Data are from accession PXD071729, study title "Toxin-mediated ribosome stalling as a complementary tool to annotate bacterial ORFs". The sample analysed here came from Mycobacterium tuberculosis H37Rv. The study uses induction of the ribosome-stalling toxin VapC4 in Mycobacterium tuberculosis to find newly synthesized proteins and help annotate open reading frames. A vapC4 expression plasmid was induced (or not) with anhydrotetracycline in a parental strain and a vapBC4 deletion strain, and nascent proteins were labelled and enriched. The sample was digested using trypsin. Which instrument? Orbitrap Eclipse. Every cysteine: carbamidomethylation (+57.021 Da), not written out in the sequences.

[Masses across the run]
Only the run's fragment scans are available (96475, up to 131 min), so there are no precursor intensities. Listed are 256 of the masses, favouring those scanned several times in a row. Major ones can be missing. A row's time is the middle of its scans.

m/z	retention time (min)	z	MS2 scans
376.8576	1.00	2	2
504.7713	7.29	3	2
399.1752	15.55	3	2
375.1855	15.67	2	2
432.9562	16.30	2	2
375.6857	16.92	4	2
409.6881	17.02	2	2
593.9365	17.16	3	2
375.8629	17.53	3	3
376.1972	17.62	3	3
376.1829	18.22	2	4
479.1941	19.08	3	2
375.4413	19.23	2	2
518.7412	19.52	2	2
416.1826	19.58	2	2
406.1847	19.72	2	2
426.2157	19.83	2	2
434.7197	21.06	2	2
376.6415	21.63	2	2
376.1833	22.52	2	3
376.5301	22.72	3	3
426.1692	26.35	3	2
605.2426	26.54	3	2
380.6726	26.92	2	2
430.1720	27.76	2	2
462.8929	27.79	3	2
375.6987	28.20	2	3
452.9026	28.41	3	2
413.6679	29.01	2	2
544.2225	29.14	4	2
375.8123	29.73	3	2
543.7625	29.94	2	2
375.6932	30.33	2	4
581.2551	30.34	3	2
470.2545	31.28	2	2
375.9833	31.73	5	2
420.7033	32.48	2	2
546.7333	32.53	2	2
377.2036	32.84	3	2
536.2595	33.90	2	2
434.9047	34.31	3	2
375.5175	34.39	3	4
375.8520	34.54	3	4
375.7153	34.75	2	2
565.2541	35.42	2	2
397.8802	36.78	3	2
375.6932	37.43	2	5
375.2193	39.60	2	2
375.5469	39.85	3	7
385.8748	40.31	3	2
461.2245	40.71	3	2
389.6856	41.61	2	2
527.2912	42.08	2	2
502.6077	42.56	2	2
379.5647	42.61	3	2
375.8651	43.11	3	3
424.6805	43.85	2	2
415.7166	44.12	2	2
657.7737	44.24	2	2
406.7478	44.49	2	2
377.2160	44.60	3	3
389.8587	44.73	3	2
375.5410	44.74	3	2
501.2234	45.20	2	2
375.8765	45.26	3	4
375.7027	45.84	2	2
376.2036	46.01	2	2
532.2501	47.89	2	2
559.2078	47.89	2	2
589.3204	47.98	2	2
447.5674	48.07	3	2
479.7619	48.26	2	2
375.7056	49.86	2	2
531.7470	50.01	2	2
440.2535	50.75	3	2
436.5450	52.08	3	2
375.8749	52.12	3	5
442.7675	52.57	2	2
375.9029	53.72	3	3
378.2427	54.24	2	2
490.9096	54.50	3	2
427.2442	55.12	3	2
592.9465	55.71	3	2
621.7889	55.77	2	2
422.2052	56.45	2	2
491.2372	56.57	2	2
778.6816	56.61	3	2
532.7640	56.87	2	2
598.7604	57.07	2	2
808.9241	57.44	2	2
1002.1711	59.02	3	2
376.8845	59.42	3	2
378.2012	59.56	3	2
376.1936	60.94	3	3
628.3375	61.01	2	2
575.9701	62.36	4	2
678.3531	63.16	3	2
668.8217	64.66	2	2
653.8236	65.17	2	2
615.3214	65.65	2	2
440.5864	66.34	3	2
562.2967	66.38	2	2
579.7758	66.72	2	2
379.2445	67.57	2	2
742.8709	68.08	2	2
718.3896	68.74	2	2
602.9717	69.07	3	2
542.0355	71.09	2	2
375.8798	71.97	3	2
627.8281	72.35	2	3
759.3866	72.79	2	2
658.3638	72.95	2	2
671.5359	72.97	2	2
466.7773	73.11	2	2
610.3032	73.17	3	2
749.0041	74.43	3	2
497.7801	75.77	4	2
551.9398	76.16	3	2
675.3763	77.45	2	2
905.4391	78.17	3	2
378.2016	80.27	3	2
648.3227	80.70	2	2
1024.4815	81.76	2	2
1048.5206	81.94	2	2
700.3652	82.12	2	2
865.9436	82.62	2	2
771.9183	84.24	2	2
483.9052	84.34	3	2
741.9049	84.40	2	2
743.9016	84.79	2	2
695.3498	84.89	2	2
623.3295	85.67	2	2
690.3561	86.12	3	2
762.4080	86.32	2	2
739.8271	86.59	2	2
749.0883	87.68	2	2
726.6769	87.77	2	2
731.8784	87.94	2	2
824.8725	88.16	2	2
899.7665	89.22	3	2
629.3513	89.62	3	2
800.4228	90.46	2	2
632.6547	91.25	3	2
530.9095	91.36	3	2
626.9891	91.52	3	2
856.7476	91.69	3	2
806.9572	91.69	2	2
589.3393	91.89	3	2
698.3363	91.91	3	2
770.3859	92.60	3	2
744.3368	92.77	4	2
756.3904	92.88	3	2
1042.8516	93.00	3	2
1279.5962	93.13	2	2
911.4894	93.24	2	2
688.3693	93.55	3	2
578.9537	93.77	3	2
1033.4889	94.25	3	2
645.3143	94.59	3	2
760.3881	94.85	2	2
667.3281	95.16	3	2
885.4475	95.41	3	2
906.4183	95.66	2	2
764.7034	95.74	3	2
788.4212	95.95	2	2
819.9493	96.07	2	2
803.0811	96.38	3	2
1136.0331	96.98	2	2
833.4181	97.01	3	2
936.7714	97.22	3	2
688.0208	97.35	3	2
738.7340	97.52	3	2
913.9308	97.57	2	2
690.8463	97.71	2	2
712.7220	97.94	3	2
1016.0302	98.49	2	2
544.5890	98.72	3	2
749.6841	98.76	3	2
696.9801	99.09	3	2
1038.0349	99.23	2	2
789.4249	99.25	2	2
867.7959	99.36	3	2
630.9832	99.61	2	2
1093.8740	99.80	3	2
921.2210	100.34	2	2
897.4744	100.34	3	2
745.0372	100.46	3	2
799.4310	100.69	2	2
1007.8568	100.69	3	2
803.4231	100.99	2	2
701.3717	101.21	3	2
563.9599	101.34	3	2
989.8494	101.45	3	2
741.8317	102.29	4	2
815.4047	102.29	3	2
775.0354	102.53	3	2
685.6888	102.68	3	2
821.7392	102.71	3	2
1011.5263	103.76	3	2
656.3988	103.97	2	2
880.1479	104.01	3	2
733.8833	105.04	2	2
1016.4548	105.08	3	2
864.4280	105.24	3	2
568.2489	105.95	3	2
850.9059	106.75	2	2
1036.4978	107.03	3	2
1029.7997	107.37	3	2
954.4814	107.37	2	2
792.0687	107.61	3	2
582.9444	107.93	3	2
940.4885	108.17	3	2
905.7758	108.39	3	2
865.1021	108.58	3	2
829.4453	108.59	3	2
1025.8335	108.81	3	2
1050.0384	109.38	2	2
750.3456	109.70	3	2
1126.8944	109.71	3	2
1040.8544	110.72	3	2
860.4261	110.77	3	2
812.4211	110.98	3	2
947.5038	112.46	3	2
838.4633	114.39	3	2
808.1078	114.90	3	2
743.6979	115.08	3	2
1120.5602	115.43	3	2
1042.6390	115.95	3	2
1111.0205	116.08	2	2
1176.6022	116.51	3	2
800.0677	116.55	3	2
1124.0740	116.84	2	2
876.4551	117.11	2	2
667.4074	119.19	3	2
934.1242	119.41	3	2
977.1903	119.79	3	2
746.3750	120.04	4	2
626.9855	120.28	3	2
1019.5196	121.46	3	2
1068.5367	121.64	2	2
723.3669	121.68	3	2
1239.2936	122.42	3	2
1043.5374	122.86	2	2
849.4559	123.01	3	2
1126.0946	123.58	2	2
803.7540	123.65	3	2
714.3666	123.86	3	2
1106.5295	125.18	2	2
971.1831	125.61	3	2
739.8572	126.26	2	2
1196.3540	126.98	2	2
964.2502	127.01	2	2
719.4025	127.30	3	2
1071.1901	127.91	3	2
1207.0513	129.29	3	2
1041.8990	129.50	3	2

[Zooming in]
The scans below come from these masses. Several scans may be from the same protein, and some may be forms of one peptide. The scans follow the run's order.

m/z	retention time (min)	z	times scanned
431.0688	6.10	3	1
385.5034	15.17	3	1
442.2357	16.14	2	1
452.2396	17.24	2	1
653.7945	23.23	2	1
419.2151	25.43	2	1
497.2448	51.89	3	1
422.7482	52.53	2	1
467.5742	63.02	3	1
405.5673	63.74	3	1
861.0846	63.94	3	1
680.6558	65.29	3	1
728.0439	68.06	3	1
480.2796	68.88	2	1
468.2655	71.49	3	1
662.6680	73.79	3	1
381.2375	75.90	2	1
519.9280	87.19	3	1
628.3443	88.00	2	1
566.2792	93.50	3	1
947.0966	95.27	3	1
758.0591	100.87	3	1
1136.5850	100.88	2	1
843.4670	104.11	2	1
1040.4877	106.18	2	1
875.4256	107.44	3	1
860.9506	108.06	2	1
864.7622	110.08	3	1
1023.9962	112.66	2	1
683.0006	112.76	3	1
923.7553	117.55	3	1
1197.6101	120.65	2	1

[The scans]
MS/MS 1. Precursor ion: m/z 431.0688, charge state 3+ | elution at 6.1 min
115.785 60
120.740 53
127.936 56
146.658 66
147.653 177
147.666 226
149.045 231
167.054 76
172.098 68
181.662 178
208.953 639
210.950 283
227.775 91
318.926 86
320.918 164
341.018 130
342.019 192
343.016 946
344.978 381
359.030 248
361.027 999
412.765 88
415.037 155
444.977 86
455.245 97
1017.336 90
First choice: no peptide assigned

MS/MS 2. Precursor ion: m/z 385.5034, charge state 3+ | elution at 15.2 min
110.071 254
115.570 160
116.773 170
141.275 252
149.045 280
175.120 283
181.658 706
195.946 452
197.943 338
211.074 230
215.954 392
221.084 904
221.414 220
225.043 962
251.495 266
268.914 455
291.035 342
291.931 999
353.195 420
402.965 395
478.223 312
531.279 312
First choice: unassigned

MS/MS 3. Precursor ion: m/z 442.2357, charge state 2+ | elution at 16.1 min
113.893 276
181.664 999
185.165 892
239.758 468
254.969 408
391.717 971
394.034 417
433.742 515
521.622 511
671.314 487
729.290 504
First choice: VIDGSGAHK (prob. 60%)
Protein: Medium/long-chain-fatty-acid--[acyl-carrier-protein] ligase MbtM (mbtM, P9WQ41), if the peptide is right
Peak assignments:
185.165  a2
671.314  y7

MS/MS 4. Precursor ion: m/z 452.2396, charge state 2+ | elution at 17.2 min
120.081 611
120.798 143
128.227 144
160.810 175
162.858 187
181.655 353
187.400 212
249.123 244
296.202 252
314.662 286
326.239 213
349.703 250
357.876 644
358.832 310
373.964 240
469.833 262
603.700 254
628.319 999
First choice: none found

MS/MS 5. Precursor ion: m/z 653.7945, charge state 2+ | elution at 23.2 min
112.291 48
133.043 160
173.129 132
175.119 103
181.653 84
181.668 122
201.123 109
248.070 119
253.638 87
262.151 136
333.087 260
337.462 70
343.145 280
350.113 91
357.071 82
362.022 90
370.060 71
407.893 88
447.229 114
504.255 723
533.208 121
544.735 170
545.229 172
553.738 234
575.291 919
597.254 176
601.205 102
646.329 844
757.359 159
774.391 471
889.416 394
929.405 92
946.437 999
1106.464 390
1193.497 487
First choice: ISCGDQAAGNASR (prob. 99%)
Protein: Medium/long-chain-fatty-acid--[acyl-carrier-protein] ligase MbtM (mbtM, P9WQ41)
Peak assignments:
133.043  imm(C(cam))
173.129  a2
175.119  y1
201.123  b2
248.070  internal SC
262.151  y2
333.087  internal CGD
343.145  b3-H2O
447.229  y4
504.255  y5
533.208  b5
544.735  y11-H2O 2+
545.229  y11-NH3 2+
553.738  y11 2+
575.291  y6
597.254  y12 2+
646.329  y7
757.359  y8-NH3
774.391  y8
889.416  y9
929.405  y10-NH3
946.437  y10
1106.464  y11
1193.497  y12

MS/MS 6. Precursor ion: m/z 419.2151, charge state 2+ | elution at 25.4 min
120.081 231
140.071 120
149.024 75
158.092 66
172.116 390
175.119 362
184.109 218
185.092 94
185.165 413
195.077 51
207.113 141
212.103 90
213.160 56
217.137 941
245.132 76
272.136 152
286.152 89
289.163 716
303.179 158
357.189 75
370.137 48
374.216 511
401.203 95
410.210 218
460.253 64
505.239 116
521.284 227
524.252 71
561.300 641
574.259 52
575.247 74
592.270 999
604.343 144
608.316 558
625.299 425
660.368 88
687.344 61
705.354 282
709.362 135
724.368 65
First choice: QTSFAQR (prob. 99%)
Protein: Succinate-semialdehyde dehydrogenase [NADP(+)] 1 (gabD1, P9WNX9)
Peak assignments:
120.081  imm(F)
158.092  y1-NH3
175.119  y1
212.103  b2-H2O
286.152  y2-NH3
303.179  y2
357.189  y3-NH3
374.216  y3
410.210  p-H2O 2+
521.284  y4
608.316  y5
709.362  y6

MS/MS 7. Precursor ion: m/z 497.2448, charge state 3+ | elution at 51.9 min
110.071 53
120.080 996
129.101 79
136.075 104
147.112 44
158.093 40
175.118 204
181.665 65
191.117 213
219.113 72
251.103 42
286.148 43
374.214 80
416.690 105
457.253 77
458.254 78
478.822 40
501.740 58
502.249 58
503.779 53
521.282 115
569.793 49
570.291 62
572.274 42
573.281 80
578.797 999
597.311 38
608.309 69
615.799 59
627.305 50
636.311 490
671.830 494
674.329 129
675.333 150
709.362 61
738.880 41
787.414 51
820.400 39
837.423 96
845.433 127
Relative to scan 6, the neutral mass is about 652.30 Da heavier. Recurring here: scan 6's y1, y3, y4, y5 and y6.
First choice: FADYRQTSFAQR (prob. 99%)
Protein: Succinate-semialdehyde dehydrogenase [NADP(+)] 1 (gabD1, P9WNX9)
Peak assignments:
120.080  imm(F)
136.075  imm(Y)
158.093  y1-NH3
175.118  y1
191.117  a2
219.113  b2
286.148  y2-NH3
374.214  y3
521.282  y4
569.793  y9-H2O 2+
570.291  y9-H2O 2+ isotope
578.797  y9 2+
608.309  y5
627.305  y10-H2O 2+
636.311  y10 2+
671.830  y11 2+
709.362  y6
820.400  y7-NH3
837.423  y7

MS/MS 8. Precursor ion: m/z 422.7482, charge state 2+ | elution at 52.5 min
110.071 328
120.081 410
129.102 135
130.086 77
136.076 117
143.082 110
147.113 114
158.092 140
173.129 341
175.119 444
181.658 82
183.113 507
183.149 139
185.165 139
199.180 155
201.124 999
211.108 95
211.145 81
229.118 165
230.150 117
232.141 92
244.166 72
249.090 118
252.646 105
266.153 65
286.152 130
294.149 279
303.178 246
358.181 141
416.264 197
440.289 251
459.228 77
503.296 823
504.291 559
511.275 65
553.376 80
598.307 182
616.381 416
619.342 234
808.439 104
First choice: EVISIAGR (prob. 99%)
Protein: Medium/long-chain-fatty-acid--[acyl-carrier-protein] ligase MbtM (mbtM, P9WQ41)
Peak assignments:
158.092  y1-NH3
175.119  y1
201.124  a2
211.108  b2-H2O
229.118  b2
232.141  y2
286.152  y3-NH3
303.178  y3
416.264  y4
503.296  y5
616.381  y6
Probably co-isolated: TM[+15.9949]IPPLSAAGHR (3+), giving b2 249.090, b4 459.228, y5 511.275, y6 598.307, y8 808.439

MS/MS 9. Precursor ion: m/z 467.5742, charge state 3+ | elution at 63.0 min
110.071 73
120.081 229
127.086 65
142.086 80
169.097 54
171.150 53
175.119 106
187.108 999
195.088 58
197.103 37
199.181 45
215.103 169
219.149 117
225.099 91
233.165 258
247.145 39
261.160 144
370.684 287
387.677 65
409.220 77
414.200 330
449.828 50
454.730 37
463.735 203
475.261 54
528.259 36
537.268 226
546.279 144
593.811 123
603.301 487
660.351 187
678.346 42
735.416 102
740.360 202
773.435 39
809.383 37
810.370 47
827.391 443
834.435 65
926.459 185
First choice: DVLFVSHGHFSR (prob. 99%)
Protein: Acid phosphatase (gpm2, Q6MWZ7)
Peak assignments:
110.071  imm(H)
120.081  imm(F)
175.119  y1
187.108  a2
195.088  internal HG
197.103  internal SH-CO
215.103  b2
219.149  internal FV-CO
225.099  internal SH
233.165  internal LF-CO
247.145  internal FV
261.160  internal LF
370.684  y6 2+
409.220  y3
414.200  y7 2+
454.730  y8-H2O 2+
463.735  y8 2+
475.261  b4
537.268  y9 2+
546.279  y4
593.811  y10 2+
603.301  y5
740.360  y6
809.383  y7-H2O
810.370  y7-NH3
827.391  y7
926.459  y8

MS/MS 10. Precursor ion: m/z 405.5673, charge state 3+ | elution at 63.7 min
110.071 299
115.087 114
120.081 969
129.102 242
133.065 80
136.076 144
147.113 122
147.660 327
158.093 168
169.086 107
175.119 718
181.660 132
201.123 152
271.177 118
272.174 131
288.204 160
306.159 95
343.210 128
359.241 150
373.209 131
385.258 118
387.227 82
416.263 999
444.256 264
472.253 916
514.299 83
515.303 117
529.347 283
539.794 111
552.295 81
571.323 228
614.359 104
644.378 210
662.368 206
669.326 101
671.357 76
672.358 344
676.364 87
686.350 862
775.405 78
First choice: RVSEVDLGALR (prob. 99%)
Protein: Medium/long-chain-fatty-acid--[acyl-carrier-protein] ligase MbtM (mbtM, P9WQ41)
Peak assignments:
120.081  b2-NH3 2+
158.093  y1-NH3
175.119  y1
271.177  y2-NH3
288.204  y2
343.210  b3
359.241  y3
416.263  y4
444.256  a4
472.253  b4
529.347  y5
571.323  b5
644.378  y6
669.326  b6-NH3
686.350  b6

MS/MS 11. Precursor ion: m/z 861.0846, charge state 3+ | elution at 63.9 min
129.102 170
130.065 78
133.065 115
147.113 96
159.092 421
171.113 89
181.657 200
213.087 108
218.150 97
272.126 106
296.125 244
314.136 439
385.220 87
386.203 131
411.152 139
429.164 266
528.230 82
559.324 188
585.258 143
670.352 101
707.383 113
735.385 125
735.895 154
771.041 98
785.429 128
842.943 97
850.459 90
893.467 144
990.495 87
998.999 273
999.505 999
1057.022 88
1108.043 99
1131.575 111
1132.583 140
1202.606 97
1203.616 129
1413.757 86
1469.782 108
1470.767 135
First choice: VGDPTDPDTDVGPLATEQGRNEVAK (prob. 90%)
Protein: Succinate-semialdehyde dehydrogenase [NADP(+)] 1 (gabD1, P9WNX9)
Peak assignments:
129.102  a2
147.113  y1
218.150  y2
272.126  b3
296.125  internal DPT-H2O
314.136  internal DPT
429.164  internal DPTD
528.230  internal PDTDV
585.258  b6
735.385  y14 2+
990.495  y19-NH3 2+
998.999  y19 2+
1131.575  y10
1132.583  y10 isotope
1202.606  y11
1203.616  y11 isotope
1469.782  y14

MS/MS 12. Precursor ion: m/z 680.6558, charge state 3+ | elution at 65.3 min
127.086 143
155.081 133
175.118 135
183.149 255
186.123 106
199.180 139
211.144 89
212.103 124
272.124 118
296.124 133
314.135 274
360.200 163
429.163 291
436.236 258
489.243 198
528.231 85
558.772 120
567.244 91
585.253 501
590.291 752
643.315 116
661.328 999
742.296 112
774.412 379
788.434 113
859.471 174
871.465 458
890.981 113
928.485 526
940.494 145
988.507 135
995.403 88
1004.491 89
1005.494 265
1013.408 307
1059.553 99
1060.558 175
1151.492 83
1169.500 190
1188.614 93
Against scan 11, this peptide measures about 541.29 Da lighter. Recurring here: scan 11's b3 and b6. Moved by the same mass: that scan's y10 to 590.291 (y5 here), y11 to 661.328 (y6 here), y14 to 928.485 (y9 here).
First choice: VGDPTDPDTDVGPLATEQGR (prob. 99%)
Protein: Succinate-semialdehyde dehydrogenase [NADP(+)] 1 (gabD1, P9WNX9)
Peak assignments:
127.086  internal GP-CO
155.081  internal GP
175.118  y1
183.149  internal PL-CO
211.144  internal PL
272.124  b3
296.124  internal DPT-H2O
314.135  internal DPT
360.200  y3
429.163  internal DPTD
436.236  y8 2+
489.243  y4
528.231  internal PDTDV
567.244  b6-H2O
585.253  b6
590.291  y5
643.315  y6-H2O
661.328  y6
774.412  y7
871.465  y8
928.485  y9
995.403  b10-H2O
1013.408  b10
1151.492  b12-H2O
1169.500  b12

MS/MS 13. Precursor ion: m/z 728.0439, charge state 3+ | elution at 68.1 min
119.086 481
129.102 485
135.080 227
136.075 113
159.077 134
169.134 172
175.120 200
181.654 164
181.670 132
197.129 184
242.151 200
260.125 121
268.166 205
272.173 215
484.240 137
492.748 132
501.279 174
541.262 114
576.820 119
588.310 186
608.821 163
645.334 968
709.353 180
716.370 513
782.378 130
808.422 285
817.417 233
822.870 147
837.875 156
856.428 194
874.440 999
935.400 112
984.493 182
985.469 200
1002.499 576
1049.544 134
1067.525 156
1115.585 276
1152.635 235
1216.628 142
First choice: SATPVASEGPAVLQGTAGSTGAPR (prob. 99%)
Protein: Medium/long-chain-fatty-acid--[acyl-carrier-protein] ligase MbtM (mbtM, P9WQ41)
Peak assignments:
159.077  b2
169.134  internal PV-CO
175.120  y1
197.129  internal PV
242.151  internal LQ
260.125  b3
268.166  internal PVA
272.173  y2
484.240  internal PVASE
492.748  y11-H2O 2+
501.279  y5
541.262  internal PVASEG
588.310  y6
645.334  y7
716.370  y8
817.417  y9
856.428  y10-H2O
874.440  y10
984.493  y11-H2O
985.469  y11-NH3
1002.499  y11
1115.585  y12

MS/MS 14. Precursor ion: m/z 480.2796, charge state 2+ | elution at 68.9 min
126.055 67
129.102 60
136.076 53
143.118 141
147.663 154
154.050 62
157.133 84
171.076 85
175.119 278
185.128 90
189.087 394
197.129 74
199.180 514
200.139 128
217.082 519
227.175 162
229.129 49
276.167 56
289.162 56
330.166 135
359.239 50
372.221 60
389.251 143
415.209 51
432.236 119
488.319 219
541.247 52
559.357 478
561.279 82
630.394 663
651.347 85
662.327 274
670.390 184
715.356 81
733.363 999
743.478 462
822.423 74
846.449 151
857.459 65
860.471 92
First choice: SELAAVLTR (prob. 99%)
Protein: Medium/long-chain-fatty-acid--[acyl-carrier-protein] ligase MbtM (mbtM, P9WQ41)
Peak assignments:
157.133  internal LA-CO
175.119  y1
185.128  internal LA
189.087  a2
217.082  b2
276.167  y2
330.166  b3
372.221  y3-NH3
389.251  y3
488.319  y4
559.357  y5
630.394  y6
743.478  y7
Probably co-isolated: LLATEWAR (2+), giving b2 227.175, y3 432.236, y4 561.279, y5 662.327, y6 733.363, y7 846.449

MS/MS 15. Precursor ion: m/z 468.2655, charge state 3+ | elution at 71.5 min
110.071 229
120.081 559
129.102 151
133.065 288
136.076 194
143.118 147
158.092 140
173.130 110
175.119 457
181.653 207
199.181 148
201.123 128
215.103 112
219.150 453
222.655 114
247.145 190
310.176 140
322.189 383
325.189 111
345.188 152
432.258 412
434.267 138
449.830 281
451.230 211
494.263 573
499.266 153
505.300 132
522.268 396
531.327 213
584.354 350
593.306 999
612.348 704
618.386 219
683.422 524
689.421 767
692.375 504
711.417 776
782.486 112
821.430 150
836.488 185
First choice: STRPGLVVAAEFR (prob. 99%)
Protein: Medium/long-chain-fatty-acid--[acyl-carrier-protein] ligase MbtM (mbtM, P9WQ41)
Peak assignments:
120.081  imm(F)
158.092  y1-NH3
175.119  y1
322.189  y2
345.188  b3
432.258  b9-H2O 2+
451.230  y3
499.266  b5
522.268  y4
584.354  a6
593.306  y5
612.348  b6
683.422  a7
692.375  y6
711.417  b7

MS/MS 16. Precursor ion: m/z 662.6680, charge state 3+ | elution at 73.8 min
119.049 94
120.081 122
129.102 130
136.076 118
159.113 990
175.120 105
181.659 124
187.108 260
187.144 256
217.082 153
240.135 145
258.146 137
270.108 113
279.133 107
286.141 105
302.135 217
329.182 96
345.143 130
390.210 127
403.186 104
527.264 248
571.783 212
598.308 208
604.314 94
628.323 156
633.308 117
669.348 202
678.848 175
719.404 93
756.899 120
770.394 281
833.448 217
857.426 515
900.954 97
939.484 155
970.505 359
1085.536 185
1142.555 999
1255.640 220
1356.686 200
First choice: SVDTAGVTIGDLSTAAHTNR (prob. 99%)
Protein: Medium/long-chain-fatty-acid--[acyl-carrier-protein] ligase MbtM (mbtM, P9WQ41)
Peak assignments:
159.113  a2
175.120  y1
187.108  b2
217.082  internal DT
240.135  internal GVT-H2O
258.146  internal GVT
286.141  internal IGD
302.135  b3
329.182  internal TAGV
345.143  internal DTAG
390.210  y3
403.186  b4
527.264  y4
571.783  y11 2+
598.308  y5
628.323  y12 2+
669.348  y6
678.848  y13 2+
756.899  y15 2+
770.394  y7
857.426  y8
970.505  y9
1085.536  y10
1142.555  y11
1255.640  y12
1356.686  y13

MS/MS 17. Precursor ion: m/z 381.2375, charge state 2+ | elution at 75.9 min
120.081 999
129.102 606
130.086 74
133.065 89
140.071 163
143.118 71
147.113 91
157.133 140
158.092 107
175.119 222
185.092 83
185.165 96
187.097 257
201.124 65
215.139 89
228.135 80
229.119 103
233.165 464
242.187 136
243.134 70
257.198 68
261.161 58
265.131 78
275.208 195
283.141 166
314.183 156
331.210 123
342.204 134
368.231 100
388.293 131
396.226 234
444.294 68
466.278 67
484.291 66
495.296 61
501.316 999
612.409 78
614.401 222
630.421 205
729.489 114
First choice: FLGIGVR (prob. 99%)
Protein: Medium/long-chain-fatty-acid--[acyl-carrier-protein] ligase MbtM (mbtM, P9WQ41)
Peak assignments:
120.081  imm(F)
158.092  y1-NH3
175.119  y1
228.135  internal GIG
233.165  a2
261.161  b2
314.183  y3-NH3
331.210  y3
444.294  y4
484.291  y5-NH3
501.316  y5
614.401  y6

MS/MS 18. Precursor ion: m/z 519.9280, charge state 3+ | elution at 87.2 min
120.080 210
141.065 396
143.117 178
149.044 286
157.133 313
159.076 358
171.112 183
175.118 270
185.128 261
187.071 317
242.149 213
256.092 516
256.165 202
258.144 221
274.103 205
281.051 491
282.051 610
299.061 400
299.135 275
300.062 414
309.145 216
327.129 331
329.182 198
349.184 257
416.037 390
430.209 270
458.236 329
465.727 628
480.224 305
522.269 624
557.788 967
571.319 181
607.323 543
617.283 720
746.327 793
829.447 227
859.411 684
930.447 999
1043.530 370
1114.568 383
First choice: ADSAVALALEHMSSR (prob. 99%)
Protein: Acid phosphatase (gpm2, Q6MWZ7)
Peak assignments:
143.117  internal AV-CO
157.133  internal AL-CO
159.076  a2
171.112  internal AV
175.118  y1
185.128  internal AL
187.071  b2
242.149  internal AVA
256.092  b3-H2O
256.165  internal ALA
258.144  internal SAV
274.103  b3
309.145  y5 2+
327.129  b4-H2O
329.182  internal SAVA
349.184  y3
430.209  y7 2+
465.727  y8 2+
480.224  y4
522.269  y9 2+
557.788  y10 2+
607.323  y11 2+
617.283  y5
746.327  y6
859.411  y7
930.447  y8
1043.530  y9
1114.568  y10

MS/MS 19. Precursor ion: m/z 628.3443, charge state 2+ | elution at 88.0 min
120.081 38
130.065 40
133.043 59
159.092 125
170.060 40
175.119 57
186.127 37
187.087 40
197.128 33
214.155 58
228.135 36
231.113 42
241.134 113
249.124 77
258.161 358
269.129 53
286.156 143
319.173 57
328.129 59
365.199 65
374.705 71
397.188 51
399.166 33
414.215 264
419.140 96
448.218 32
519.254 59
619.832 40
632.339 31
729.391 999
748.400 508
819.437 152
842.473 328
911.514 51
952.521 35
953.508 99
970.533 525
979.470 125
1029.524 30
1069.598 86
First choice: WVQLPLAEGSR (prob. 99%)
Protein: Acid phosphatase (gpm2, Q6MWZ7)
Peak assignments:
159.092  imm(W)
175.119  y1
228.135  internal VQ
258.161  a2
286.156  b2
319.173  y3
365.199  y7 2+
397.188  b3-NH3
414.215  b3
448.218  y4
519.254  y5
619.832  p-NH3 2+
632.339  y6
729.391  y7
842.473  y8
952.521  y9-H2O
953.508  y9-NH3
970.533  y9
1069.598  y10

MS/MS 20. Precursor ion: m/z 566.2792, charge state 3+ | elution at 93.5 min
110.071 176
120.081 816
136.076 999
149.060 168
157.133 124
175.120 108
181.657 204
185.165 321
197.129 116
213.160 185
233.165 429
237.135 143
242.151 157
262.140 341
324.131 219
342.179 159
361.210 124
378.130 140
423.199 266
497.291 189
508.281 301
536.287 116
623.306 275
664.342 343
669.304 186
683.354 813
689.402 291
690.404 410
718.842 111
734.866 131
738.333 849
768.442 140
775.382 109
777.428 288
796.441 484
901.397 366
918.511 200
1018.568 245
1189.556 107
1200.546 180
First choice: FIVHADIYDDFVDK (prob. 99%)
Protein: Succinate-semialdehyde dehydrogenase [NADP(+)] 1 (gabD1, P9WNX9)
Peak assignments:
110.071  imm(H)
120.081  imm(F)
136.076  imm(Y)
185.165  internal IV-CO
213.160  internal IV
233.165  a2
237.135  internal VH
262.140  y2
324.131  internal HAD
342.179  b6 2+
361.210  y3
378.130  internal DDF
423.199  internal VHAD
497.291  b4
508.281  y4
623.306  y5
669.304  y11 2+
683.354  b6
718.842  y12 2+
738.333  y6
768.442  a7
775.382  y13 2+
796.441  b7
901.397  y7
1189.556  b10
1200.546  y10

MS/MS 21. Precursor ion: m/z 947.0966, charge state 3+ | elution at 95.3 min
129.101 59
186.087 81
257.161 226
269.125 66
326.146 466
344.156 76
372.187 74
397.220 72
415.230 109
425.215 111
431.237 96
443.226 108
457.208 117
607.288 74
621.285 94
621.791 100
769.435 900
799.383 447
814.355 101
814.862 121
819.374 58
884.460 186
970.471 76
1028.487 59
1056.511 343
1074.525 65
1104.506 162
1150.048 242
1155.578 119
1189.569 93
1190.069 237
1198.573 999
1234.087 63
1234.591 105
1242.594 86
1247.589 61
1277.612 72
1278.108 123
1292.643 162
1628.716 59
First choice: ESEPDWLVWTHGCPAGESVAQVNDR (prob. 60%)
Protein: Acid phosphatase (gpm2, Q6MWZ7), if the peptide is right
Peak assignments:
1056.511  y10-H2O
1074.525  y10
1190.069  y21-H2O 2+
1242.594  y12
1247.589  y22 2+
Probably co-isolated: AGGVSAPPFDTFNLGDHVGDDPAAVAANR (3+), giving b3 186.087, b5 372.187, y4 431.237, b6 443.226, y8 769.435, y9 884.460, y12 1155.578, y13 1292.643

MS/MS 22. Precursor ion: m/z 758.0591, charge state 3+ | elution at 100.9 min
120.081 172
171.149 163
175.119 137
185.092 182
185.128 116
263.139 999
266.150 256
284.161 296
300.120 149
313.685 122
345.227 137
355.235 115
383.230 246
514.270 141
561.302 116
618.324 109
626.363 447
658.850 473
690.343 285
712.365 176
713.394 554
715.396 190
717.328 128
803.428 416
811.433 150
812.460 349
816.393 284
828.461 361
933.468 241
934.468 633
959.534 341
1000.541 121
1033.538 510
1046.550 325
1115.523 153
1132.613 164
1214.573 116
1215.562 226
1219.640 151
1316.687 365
First choice: VASECGIVPSDVVFVSPGSLPR (prob. 90%)
Protein: Medium/long-chain-fatty-acid--[acyl-carrier-protein] ligase MbtM (mbtM, P9WQ41)
Peak assignments:
120.081  imm(F)
175.119  y1
266.150  internal VPS-H2O
284.161  internal VPS
300.120  internal PSD
313.685  y6 2+
626.363  y6
713.394  y7
717.328  b7
812.460  y8
816.393  b8
959.534  y9
1214.573  b12
Probably co-isolated: VVPSVVMLETDLGR (2+), giving y3 345.227, b4 383.230, y5 561.302, y6 690.343, y7 803.428, y8 934.468, y9 1033.538, y10 1132.613, y11 1219.640, y12 1316.687

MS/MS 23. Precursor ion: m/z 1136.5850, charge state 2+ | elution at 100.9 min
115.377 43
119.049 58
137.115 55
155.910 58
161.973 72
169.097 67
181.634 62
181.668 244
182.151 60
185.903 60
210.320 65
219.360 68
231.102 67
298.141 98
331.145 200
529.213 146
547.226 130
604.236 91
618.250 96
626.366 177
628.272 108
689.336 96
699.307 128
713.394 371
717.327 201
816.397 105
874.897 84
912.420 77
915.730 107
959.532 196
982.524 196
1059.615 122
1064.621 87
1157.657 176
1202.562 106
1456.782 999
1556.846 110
The same neutral mass as scan 22, at another charge and at about the same time. Shared peaks include scan 22's b7, b8, y6, y7 and y9.
First choice: VASECGIVPSDVVFVSPGSLPR (prob. 90%)
Protein: Medium/long-chain-fatty-acid--[acyl-carrier-protein] ligase MbtM (mbtM, P9WQ41)
Peak assignments:
331.145  internal CGI
529.213  b5-H2O
547.226  b5
604.236  b6
626.366  y6
699.307  b7-H2O
713.394  y7
717.327  b7
816.397  b8
959.532  y9
1157.657  y11
1456.782  y14

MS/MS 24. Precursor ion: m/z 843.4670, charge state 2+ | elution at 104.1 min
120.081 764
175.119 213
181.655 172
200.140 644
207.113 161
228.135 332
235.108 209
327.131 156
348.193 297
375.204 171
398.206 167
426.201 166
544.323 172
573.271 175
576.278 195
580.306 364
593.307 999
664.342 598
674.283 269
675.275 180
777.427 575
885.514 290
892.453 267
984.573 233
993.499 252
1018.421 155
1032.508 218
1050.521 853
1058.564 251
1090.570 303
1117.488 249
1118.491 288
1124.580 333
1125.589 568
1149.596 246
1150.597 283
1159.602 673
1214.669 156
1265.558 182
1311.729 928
First choice: NIFPTEVELVAAQVR (prob. 99%)
Protein: Medium/long-chain-fatty-acid--[acyl-carrier-protein] ligase MbtM (mbtM, P9WQ41)
Peak assignments:
120.081  imm(F)
175.119  y1
200.140  a2
228.135  b2
375.204  b3
544.323  y5
885.514  y8
984.573  y9
1125.589  b10-NH3
1214.669  y11
1311.729  y12

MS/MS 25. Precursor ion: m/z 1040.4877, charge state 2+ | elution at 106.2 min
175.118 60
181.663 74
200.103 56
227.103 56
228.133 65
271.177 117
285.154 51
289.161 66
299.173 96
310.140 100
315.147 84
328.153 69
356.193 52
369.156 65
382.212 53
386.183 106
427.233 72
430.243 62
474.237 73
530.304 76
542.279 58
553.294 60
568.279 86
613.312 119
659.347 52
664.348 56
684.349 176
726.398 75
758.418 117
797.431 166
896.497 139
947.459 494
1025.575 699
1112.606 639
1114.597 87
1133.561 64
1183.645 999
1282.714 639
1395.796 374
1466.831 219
First choice: no confident match
Some peaks fit a peptide that may have been co-isolated: AAGVQWALVASPAVVEQLGGR (2+), giving y1 175.118, b3 200.103, y3 289.161, b4 299.173, b5 427.233, y5 530.304, b6 613.312, y6 659.347, b7 684.349, y7 758.418, b8 797.431, b9 896.497, y10 1025.575, y11 1112.606, y12 1183.645, y13 1282.714, y14 1395.796, y15 1466.831

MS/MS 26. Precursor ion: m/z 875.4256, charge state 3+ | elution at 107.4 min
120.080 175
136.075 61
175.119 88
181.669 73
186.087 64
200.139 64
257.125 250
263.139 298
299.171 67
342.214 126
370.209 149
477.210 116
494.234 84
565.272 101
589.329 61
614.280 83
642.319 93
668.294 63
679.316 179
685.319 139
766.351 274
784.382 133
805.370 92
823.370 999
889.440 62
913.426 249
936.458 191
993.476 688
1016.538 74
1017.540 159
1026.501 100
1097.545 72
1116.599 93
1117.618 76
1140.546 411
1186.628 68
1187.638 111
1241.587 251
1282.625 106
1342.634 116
First choice: AANIDEAVEIANATTFGLGSNAW[+31.9898]TR (prob. 85%)
Protein: Succinate-semialdehyde dehydrogenase [NADP(+)] 1 (gabD1, P9WNX9)
Peak assignments:
120.080  imm(F)
175.119  y1
186.087  internal AN
257.125  b3
299.171  internal ANI
342.214  a4
370.209  b4
477.210  y3-NH3
494.234  y3
565.272  y4
614.280  b6
668.294  b7-NH3
679.316  y5
685.319  b7
766.351  y6
784.382  b8
823.370  y7
913.426  b9
936.458  y8
993.476  y9
1026.501  b10
1097.545  b11
1140.546  y10
1241.587  y11
1282.625  b13
1342.634  y12

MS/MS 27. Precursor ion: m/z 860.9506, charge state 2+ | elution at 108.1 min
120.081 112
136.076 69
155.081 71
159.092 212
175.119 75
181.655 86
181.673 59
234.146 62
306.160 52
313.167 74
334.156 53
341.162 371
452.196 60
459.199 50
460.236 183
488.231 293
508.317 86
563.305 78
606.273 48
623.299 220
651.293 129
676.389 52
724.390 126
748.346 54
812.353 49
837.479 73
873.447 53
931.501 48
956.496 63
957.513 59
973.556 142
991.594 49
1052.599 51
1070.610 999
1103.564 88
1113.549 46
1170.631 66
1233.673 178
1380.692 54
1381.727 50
First choice: PGWFYPPTVITDISK (prob. 99%)
Protein: Succinate-semialdehyde dehydrogenase [NADP(+)] 1 (gabD1, P9WNX9)
Peak assignments:
120.081  imm(F)
136.076  imm(Y)
155.081  b2
159.092  imm(W)
234.146  y2
306.160  internal WF-CO
313.167  a3
334.156  internal WF
341.162  b3
460.236  a4
488.231  b4
508.317  internal PPTVI
563.305  y5
623.299  a5
651.293  b5
676.389  y6
748.346  b6
973.556  y9
1052.599  y10-H2O
1070.610  y10
1233.673  y11

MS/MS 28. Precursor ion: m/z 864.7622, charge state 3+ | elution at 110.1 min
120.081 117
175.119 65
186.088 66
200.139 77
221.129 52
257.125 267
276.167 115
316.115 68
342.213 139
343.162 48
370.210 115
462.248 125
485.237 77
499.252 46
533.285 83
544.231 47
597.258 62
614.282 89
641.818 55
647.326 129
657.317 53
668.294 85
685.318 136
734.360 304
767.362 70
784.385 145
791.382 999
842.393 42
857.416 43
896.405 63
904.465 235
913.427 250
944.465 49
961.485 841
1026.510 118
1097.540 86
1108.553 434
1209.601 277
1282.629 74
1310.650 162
Compared with scan 26, the neutral mass is about 31.99 Da lighter. Shared peaks include scan 26's b6, b7, b8, b9, b10, b11, b13 and y1. Moved by the same mass: scan 26's y3 to 462.248, y4 to 533.285, y5 to 647.326, y6 to 734.360, y7 to 791.382.
First choice: AANIDEAVEIANATTFGLGSNAWTR (prob. 99%)
Protein: Succinate-semialdehyde dehydrogenase [NADP(+)] 1 (gabD1, P9WNX9)
Peak assignments:
120.081  imm(F)
175.119  y1
186.088  internal AN
257.125  b3
276.167  y2
316.115  internal DEA
342.213  a4
343.162  internal NID
370.210  b4
462.248  y3
485.237  b5
533.285  y4
597.258  b6-NH3
614.282  b6
647.326  y5
657.317  a7
668.294  b7-NH3
685.318  b7
734.360  y6
767.362  b8-NH3
784.385  b8
791.382  y7
896.405  b9-NH3
904.465  y8
913.427  b9
944.465  y9-NH3
961.485  y9
1026.510  b10
1097.540  b11
1108.553  y10
1209.601  y11
1282.629  b13
1310.650  y12

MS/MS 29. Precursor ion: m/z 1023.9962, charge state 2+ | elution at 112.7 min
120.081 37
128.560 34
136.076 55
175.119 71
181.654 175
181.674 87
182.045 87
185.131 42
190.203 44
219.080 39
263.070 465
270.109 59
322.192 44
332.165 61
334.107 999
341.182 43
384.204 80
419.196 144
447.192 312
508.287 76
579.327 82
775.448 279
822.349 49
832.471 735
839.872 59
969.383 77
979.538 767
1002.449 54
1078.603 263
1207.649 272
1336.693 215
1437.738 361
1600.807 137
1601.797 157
First choice: DM[+15.9949]ALYTEEVFGPVASVFR (prob. 99%)
Protein: Succinate-semialdehyde dehydrogenase [NADP(+)] 1 (gabD1, P9WNX9)
Peak assignments:
120.081  imm(F)
136.076  imm(Y)
175.119  y1
185.131  internal AL
219.080  internal M[+15.9949]A
263.070  b2
270.109  b3-CH4SO
322.192  y2
332.165  internal M[+15.9949]AL
334.107  b3
419.196  a4
447.192  b4
508.287  y4
579.327  y5
775.448  y7
832.471  y8
969.383  b8
979.538  y9
1078.603  y10
1207.649  y11
1336.693  y12
1437.738  y13
1600.807  y14
1601.797  y14 isotope

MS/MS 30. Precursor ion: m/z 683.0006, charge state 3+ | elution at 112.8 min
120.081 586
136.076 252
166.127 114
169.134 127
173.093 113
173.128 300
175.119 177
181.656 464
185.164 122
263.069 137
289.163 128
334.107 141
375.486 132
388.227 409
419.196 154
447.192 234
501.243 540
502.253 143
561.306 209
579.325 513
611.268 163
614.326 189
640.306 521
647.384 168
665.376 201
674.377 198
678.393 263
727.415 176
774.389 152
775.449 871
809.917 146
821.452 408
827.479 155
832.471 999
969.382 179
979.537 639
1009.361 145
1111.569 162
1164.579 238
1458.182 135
Same neutral mass as scan 29, at another charge and at about the same time. The peaks in common include scan 29's b3, b4, b8, y1, y5, y7, y8 and y9.
First choice: DM[+15.9949]ALYTEEVFGPVASVFR (prob. 99%)
Protein: Succinate-semialdehyde dehydrogenase [NADP(+)] 1 (gabD1, P9WNX9)
Peak assignments:
120.081  imm(F)
136.076  imm(Y)
175.119  y1
263.069  b2
334.107  b3
388.227  y7 2+
419.196  a4
447.192  b4
579.325  y5
678.393  y6
775.449  y7
832.471  y8
969.382  b8
979.537  y9

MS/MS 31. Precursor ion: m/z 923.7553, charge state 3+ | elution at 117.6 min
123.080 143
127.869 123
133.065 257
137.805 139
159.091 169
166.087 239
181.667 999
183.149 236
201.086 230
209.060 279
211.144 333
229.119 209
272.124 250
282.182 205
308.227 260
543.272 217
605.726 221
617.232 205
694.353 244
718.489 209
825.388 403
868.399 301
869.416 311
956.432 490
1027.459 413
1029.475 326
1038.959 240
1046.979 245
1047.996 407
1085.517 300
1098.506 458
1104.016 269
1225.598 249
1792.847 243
First choice: WANATADLLEAEADQAAAMMTLEM[+15.9949]GK picked at isotope +1 (prob. 30%); WANATADLLEAEADQ[+0.9840]AAAMMTLEM[+15.9949]GK (prob. 15%); WAN[+0.9840]ATADLLEAEADQAAAMMTLEM[+15.9949]GK (prob. 10%)
Either deamidation, or the instrument picked a heavier isotope.
Protein: Succinate-semialdehyde dehydrogenase [NADP(+)] 1 (gabD1, P9WNX9), if the peptide is right
Peak assignments under the best match:
159.091  imm(W)
272.124  internal AEA
694.353  y6
825.388  y7
956.432  y8
1027.459  y9
1085.517  b10
1098.506  y10
1104.016  y21-H2O 2+

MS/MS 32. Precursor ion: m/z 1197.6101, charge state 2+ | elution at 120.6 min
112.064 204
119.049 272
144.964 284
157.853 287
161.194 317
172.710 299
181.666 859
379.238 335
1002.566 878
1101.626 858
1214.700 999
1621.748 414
First choice: GGFPDGCFQTLLVSSGAVEAILR (prob. 60%)
Protein: Succinate-semialdehyde dehydrogenase [NADP(+)] 1 (gabD1, P9WNX9), if the peptide is right
Peak assignments:
1002.566  y10
1101.626  y11
1214.700  y12

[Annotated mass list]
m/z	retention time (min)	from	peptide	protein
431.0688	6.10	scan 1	unknown	-
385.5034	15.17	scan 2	unknown	-
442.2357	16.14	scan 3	VIDGSGAHK (uncertain)	mbtM, if the peptide is right
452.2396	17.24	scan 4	unknown	-
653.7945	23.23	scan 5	ISCGDQAAGNASR	mbtM
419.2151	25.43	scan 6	QTSFAQR	gabD1
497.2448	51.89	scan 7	FADYRQTSFAQR	gabD1
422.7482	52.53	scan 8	EVISIAGR	mbtM
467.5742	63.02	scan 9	DVLFVSHGHFSR	gpm2
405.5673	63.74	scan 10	RVSEVDLGALR	mbtM
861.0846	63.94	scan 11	VGDPTDPDTDVGPLATEQGRNEVAK	gabD1
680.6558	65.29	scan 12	VGDPTDPDTDVGPLATEQGR	gabD1
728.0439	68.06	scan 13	SATPVASEGPAVLQGTAGSTGAPR	mbtM
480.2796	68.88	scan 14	SELAAVLTR	mbtM
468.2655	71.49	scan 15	STRPGLVVAAEFR	mbtM
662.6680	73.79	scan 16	SVDTAGVTIGDLSTAAHTNR	mbtM
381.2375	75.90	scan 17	FLGIGVR	mbtM
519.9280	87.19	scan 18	ADSAVALALEHMSSR	gpm2
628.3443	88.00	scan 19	WVQLPLAEGSR	gpm2
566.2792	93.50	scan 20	FIVHADIYDDFVDK	gabD1
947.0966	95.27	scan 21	ESEPDWLVWTHGCPAGESVAQVNDR (uncertain)	gpm2, if the peptide is right
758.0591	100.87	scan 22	VASECGIVPSDVVFVSPGSLPR	mbtM
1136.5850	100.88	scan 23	VASECGIVPSDVVFVSPGSLPR	mbtM
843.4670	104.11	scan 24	NIFPTEVELVAAQVR	mbtM
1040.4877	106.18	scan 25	unknown	-
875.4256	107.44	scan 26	AANIDEAVEIANATTFGLGSNAW[+31.9898]TR	gabD1
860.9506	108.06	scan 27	PGWFYPPTVITDISK	gabD1
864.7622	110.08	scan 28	AANIDEAVEIANATTFGLGSNAWTR	gabD1
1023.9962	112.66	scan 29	DM[+15.9949]ALYTEEVFGPVASVFR	gabD1
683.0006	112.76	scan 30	DM[+15.9949]ALYTEEVFGPVASVFR	gabD1
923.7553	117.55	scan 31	WANATADLLEAEADQAAAMMTLEM[+15.9949]GK picked at isotope +1 (only a guess)	gabD1, if the peptide is right
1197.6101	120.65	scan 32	GGFPDGCFQTLLVSSGAVEAILR (uncertain)	gabD1, if the peptide is right

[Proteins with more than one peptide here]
- Scans 5, 8, 10, 13, 14, 15, 16, 17, 22, 23 and 24: 10 peptides of Medium/long-chain-fatty-acid--[acyl-carrier-protein] ligase MbtM (mbtM, P9WQ41). These scans cover residues 2-10, 104-110, 124-167, 264-274, 355-367, 416-438, 454-466 and 481-502 of its 521 residues. Scan 3 may belong here too.
- Scans 6, 7, 11, 12, 20, 26, 27, 28, 29 and 30: 8 peptides of Succinate-semialdehyde dehydrogenase [NADP(+)] 1 (gabD1, P9WNX9). These scans cover residues 36-47, 271-284, 294-318 and 340-397 of its 457 residues. Scans 31 and 32 may belong here too.
- Scans 9, 18 and 19: 3 peptides of Acid phosphatase (gpm2, Q6MWZ7). These scans cover residues 126-152 and 158-168 of its 203 residues. Scan 21 may belong here too.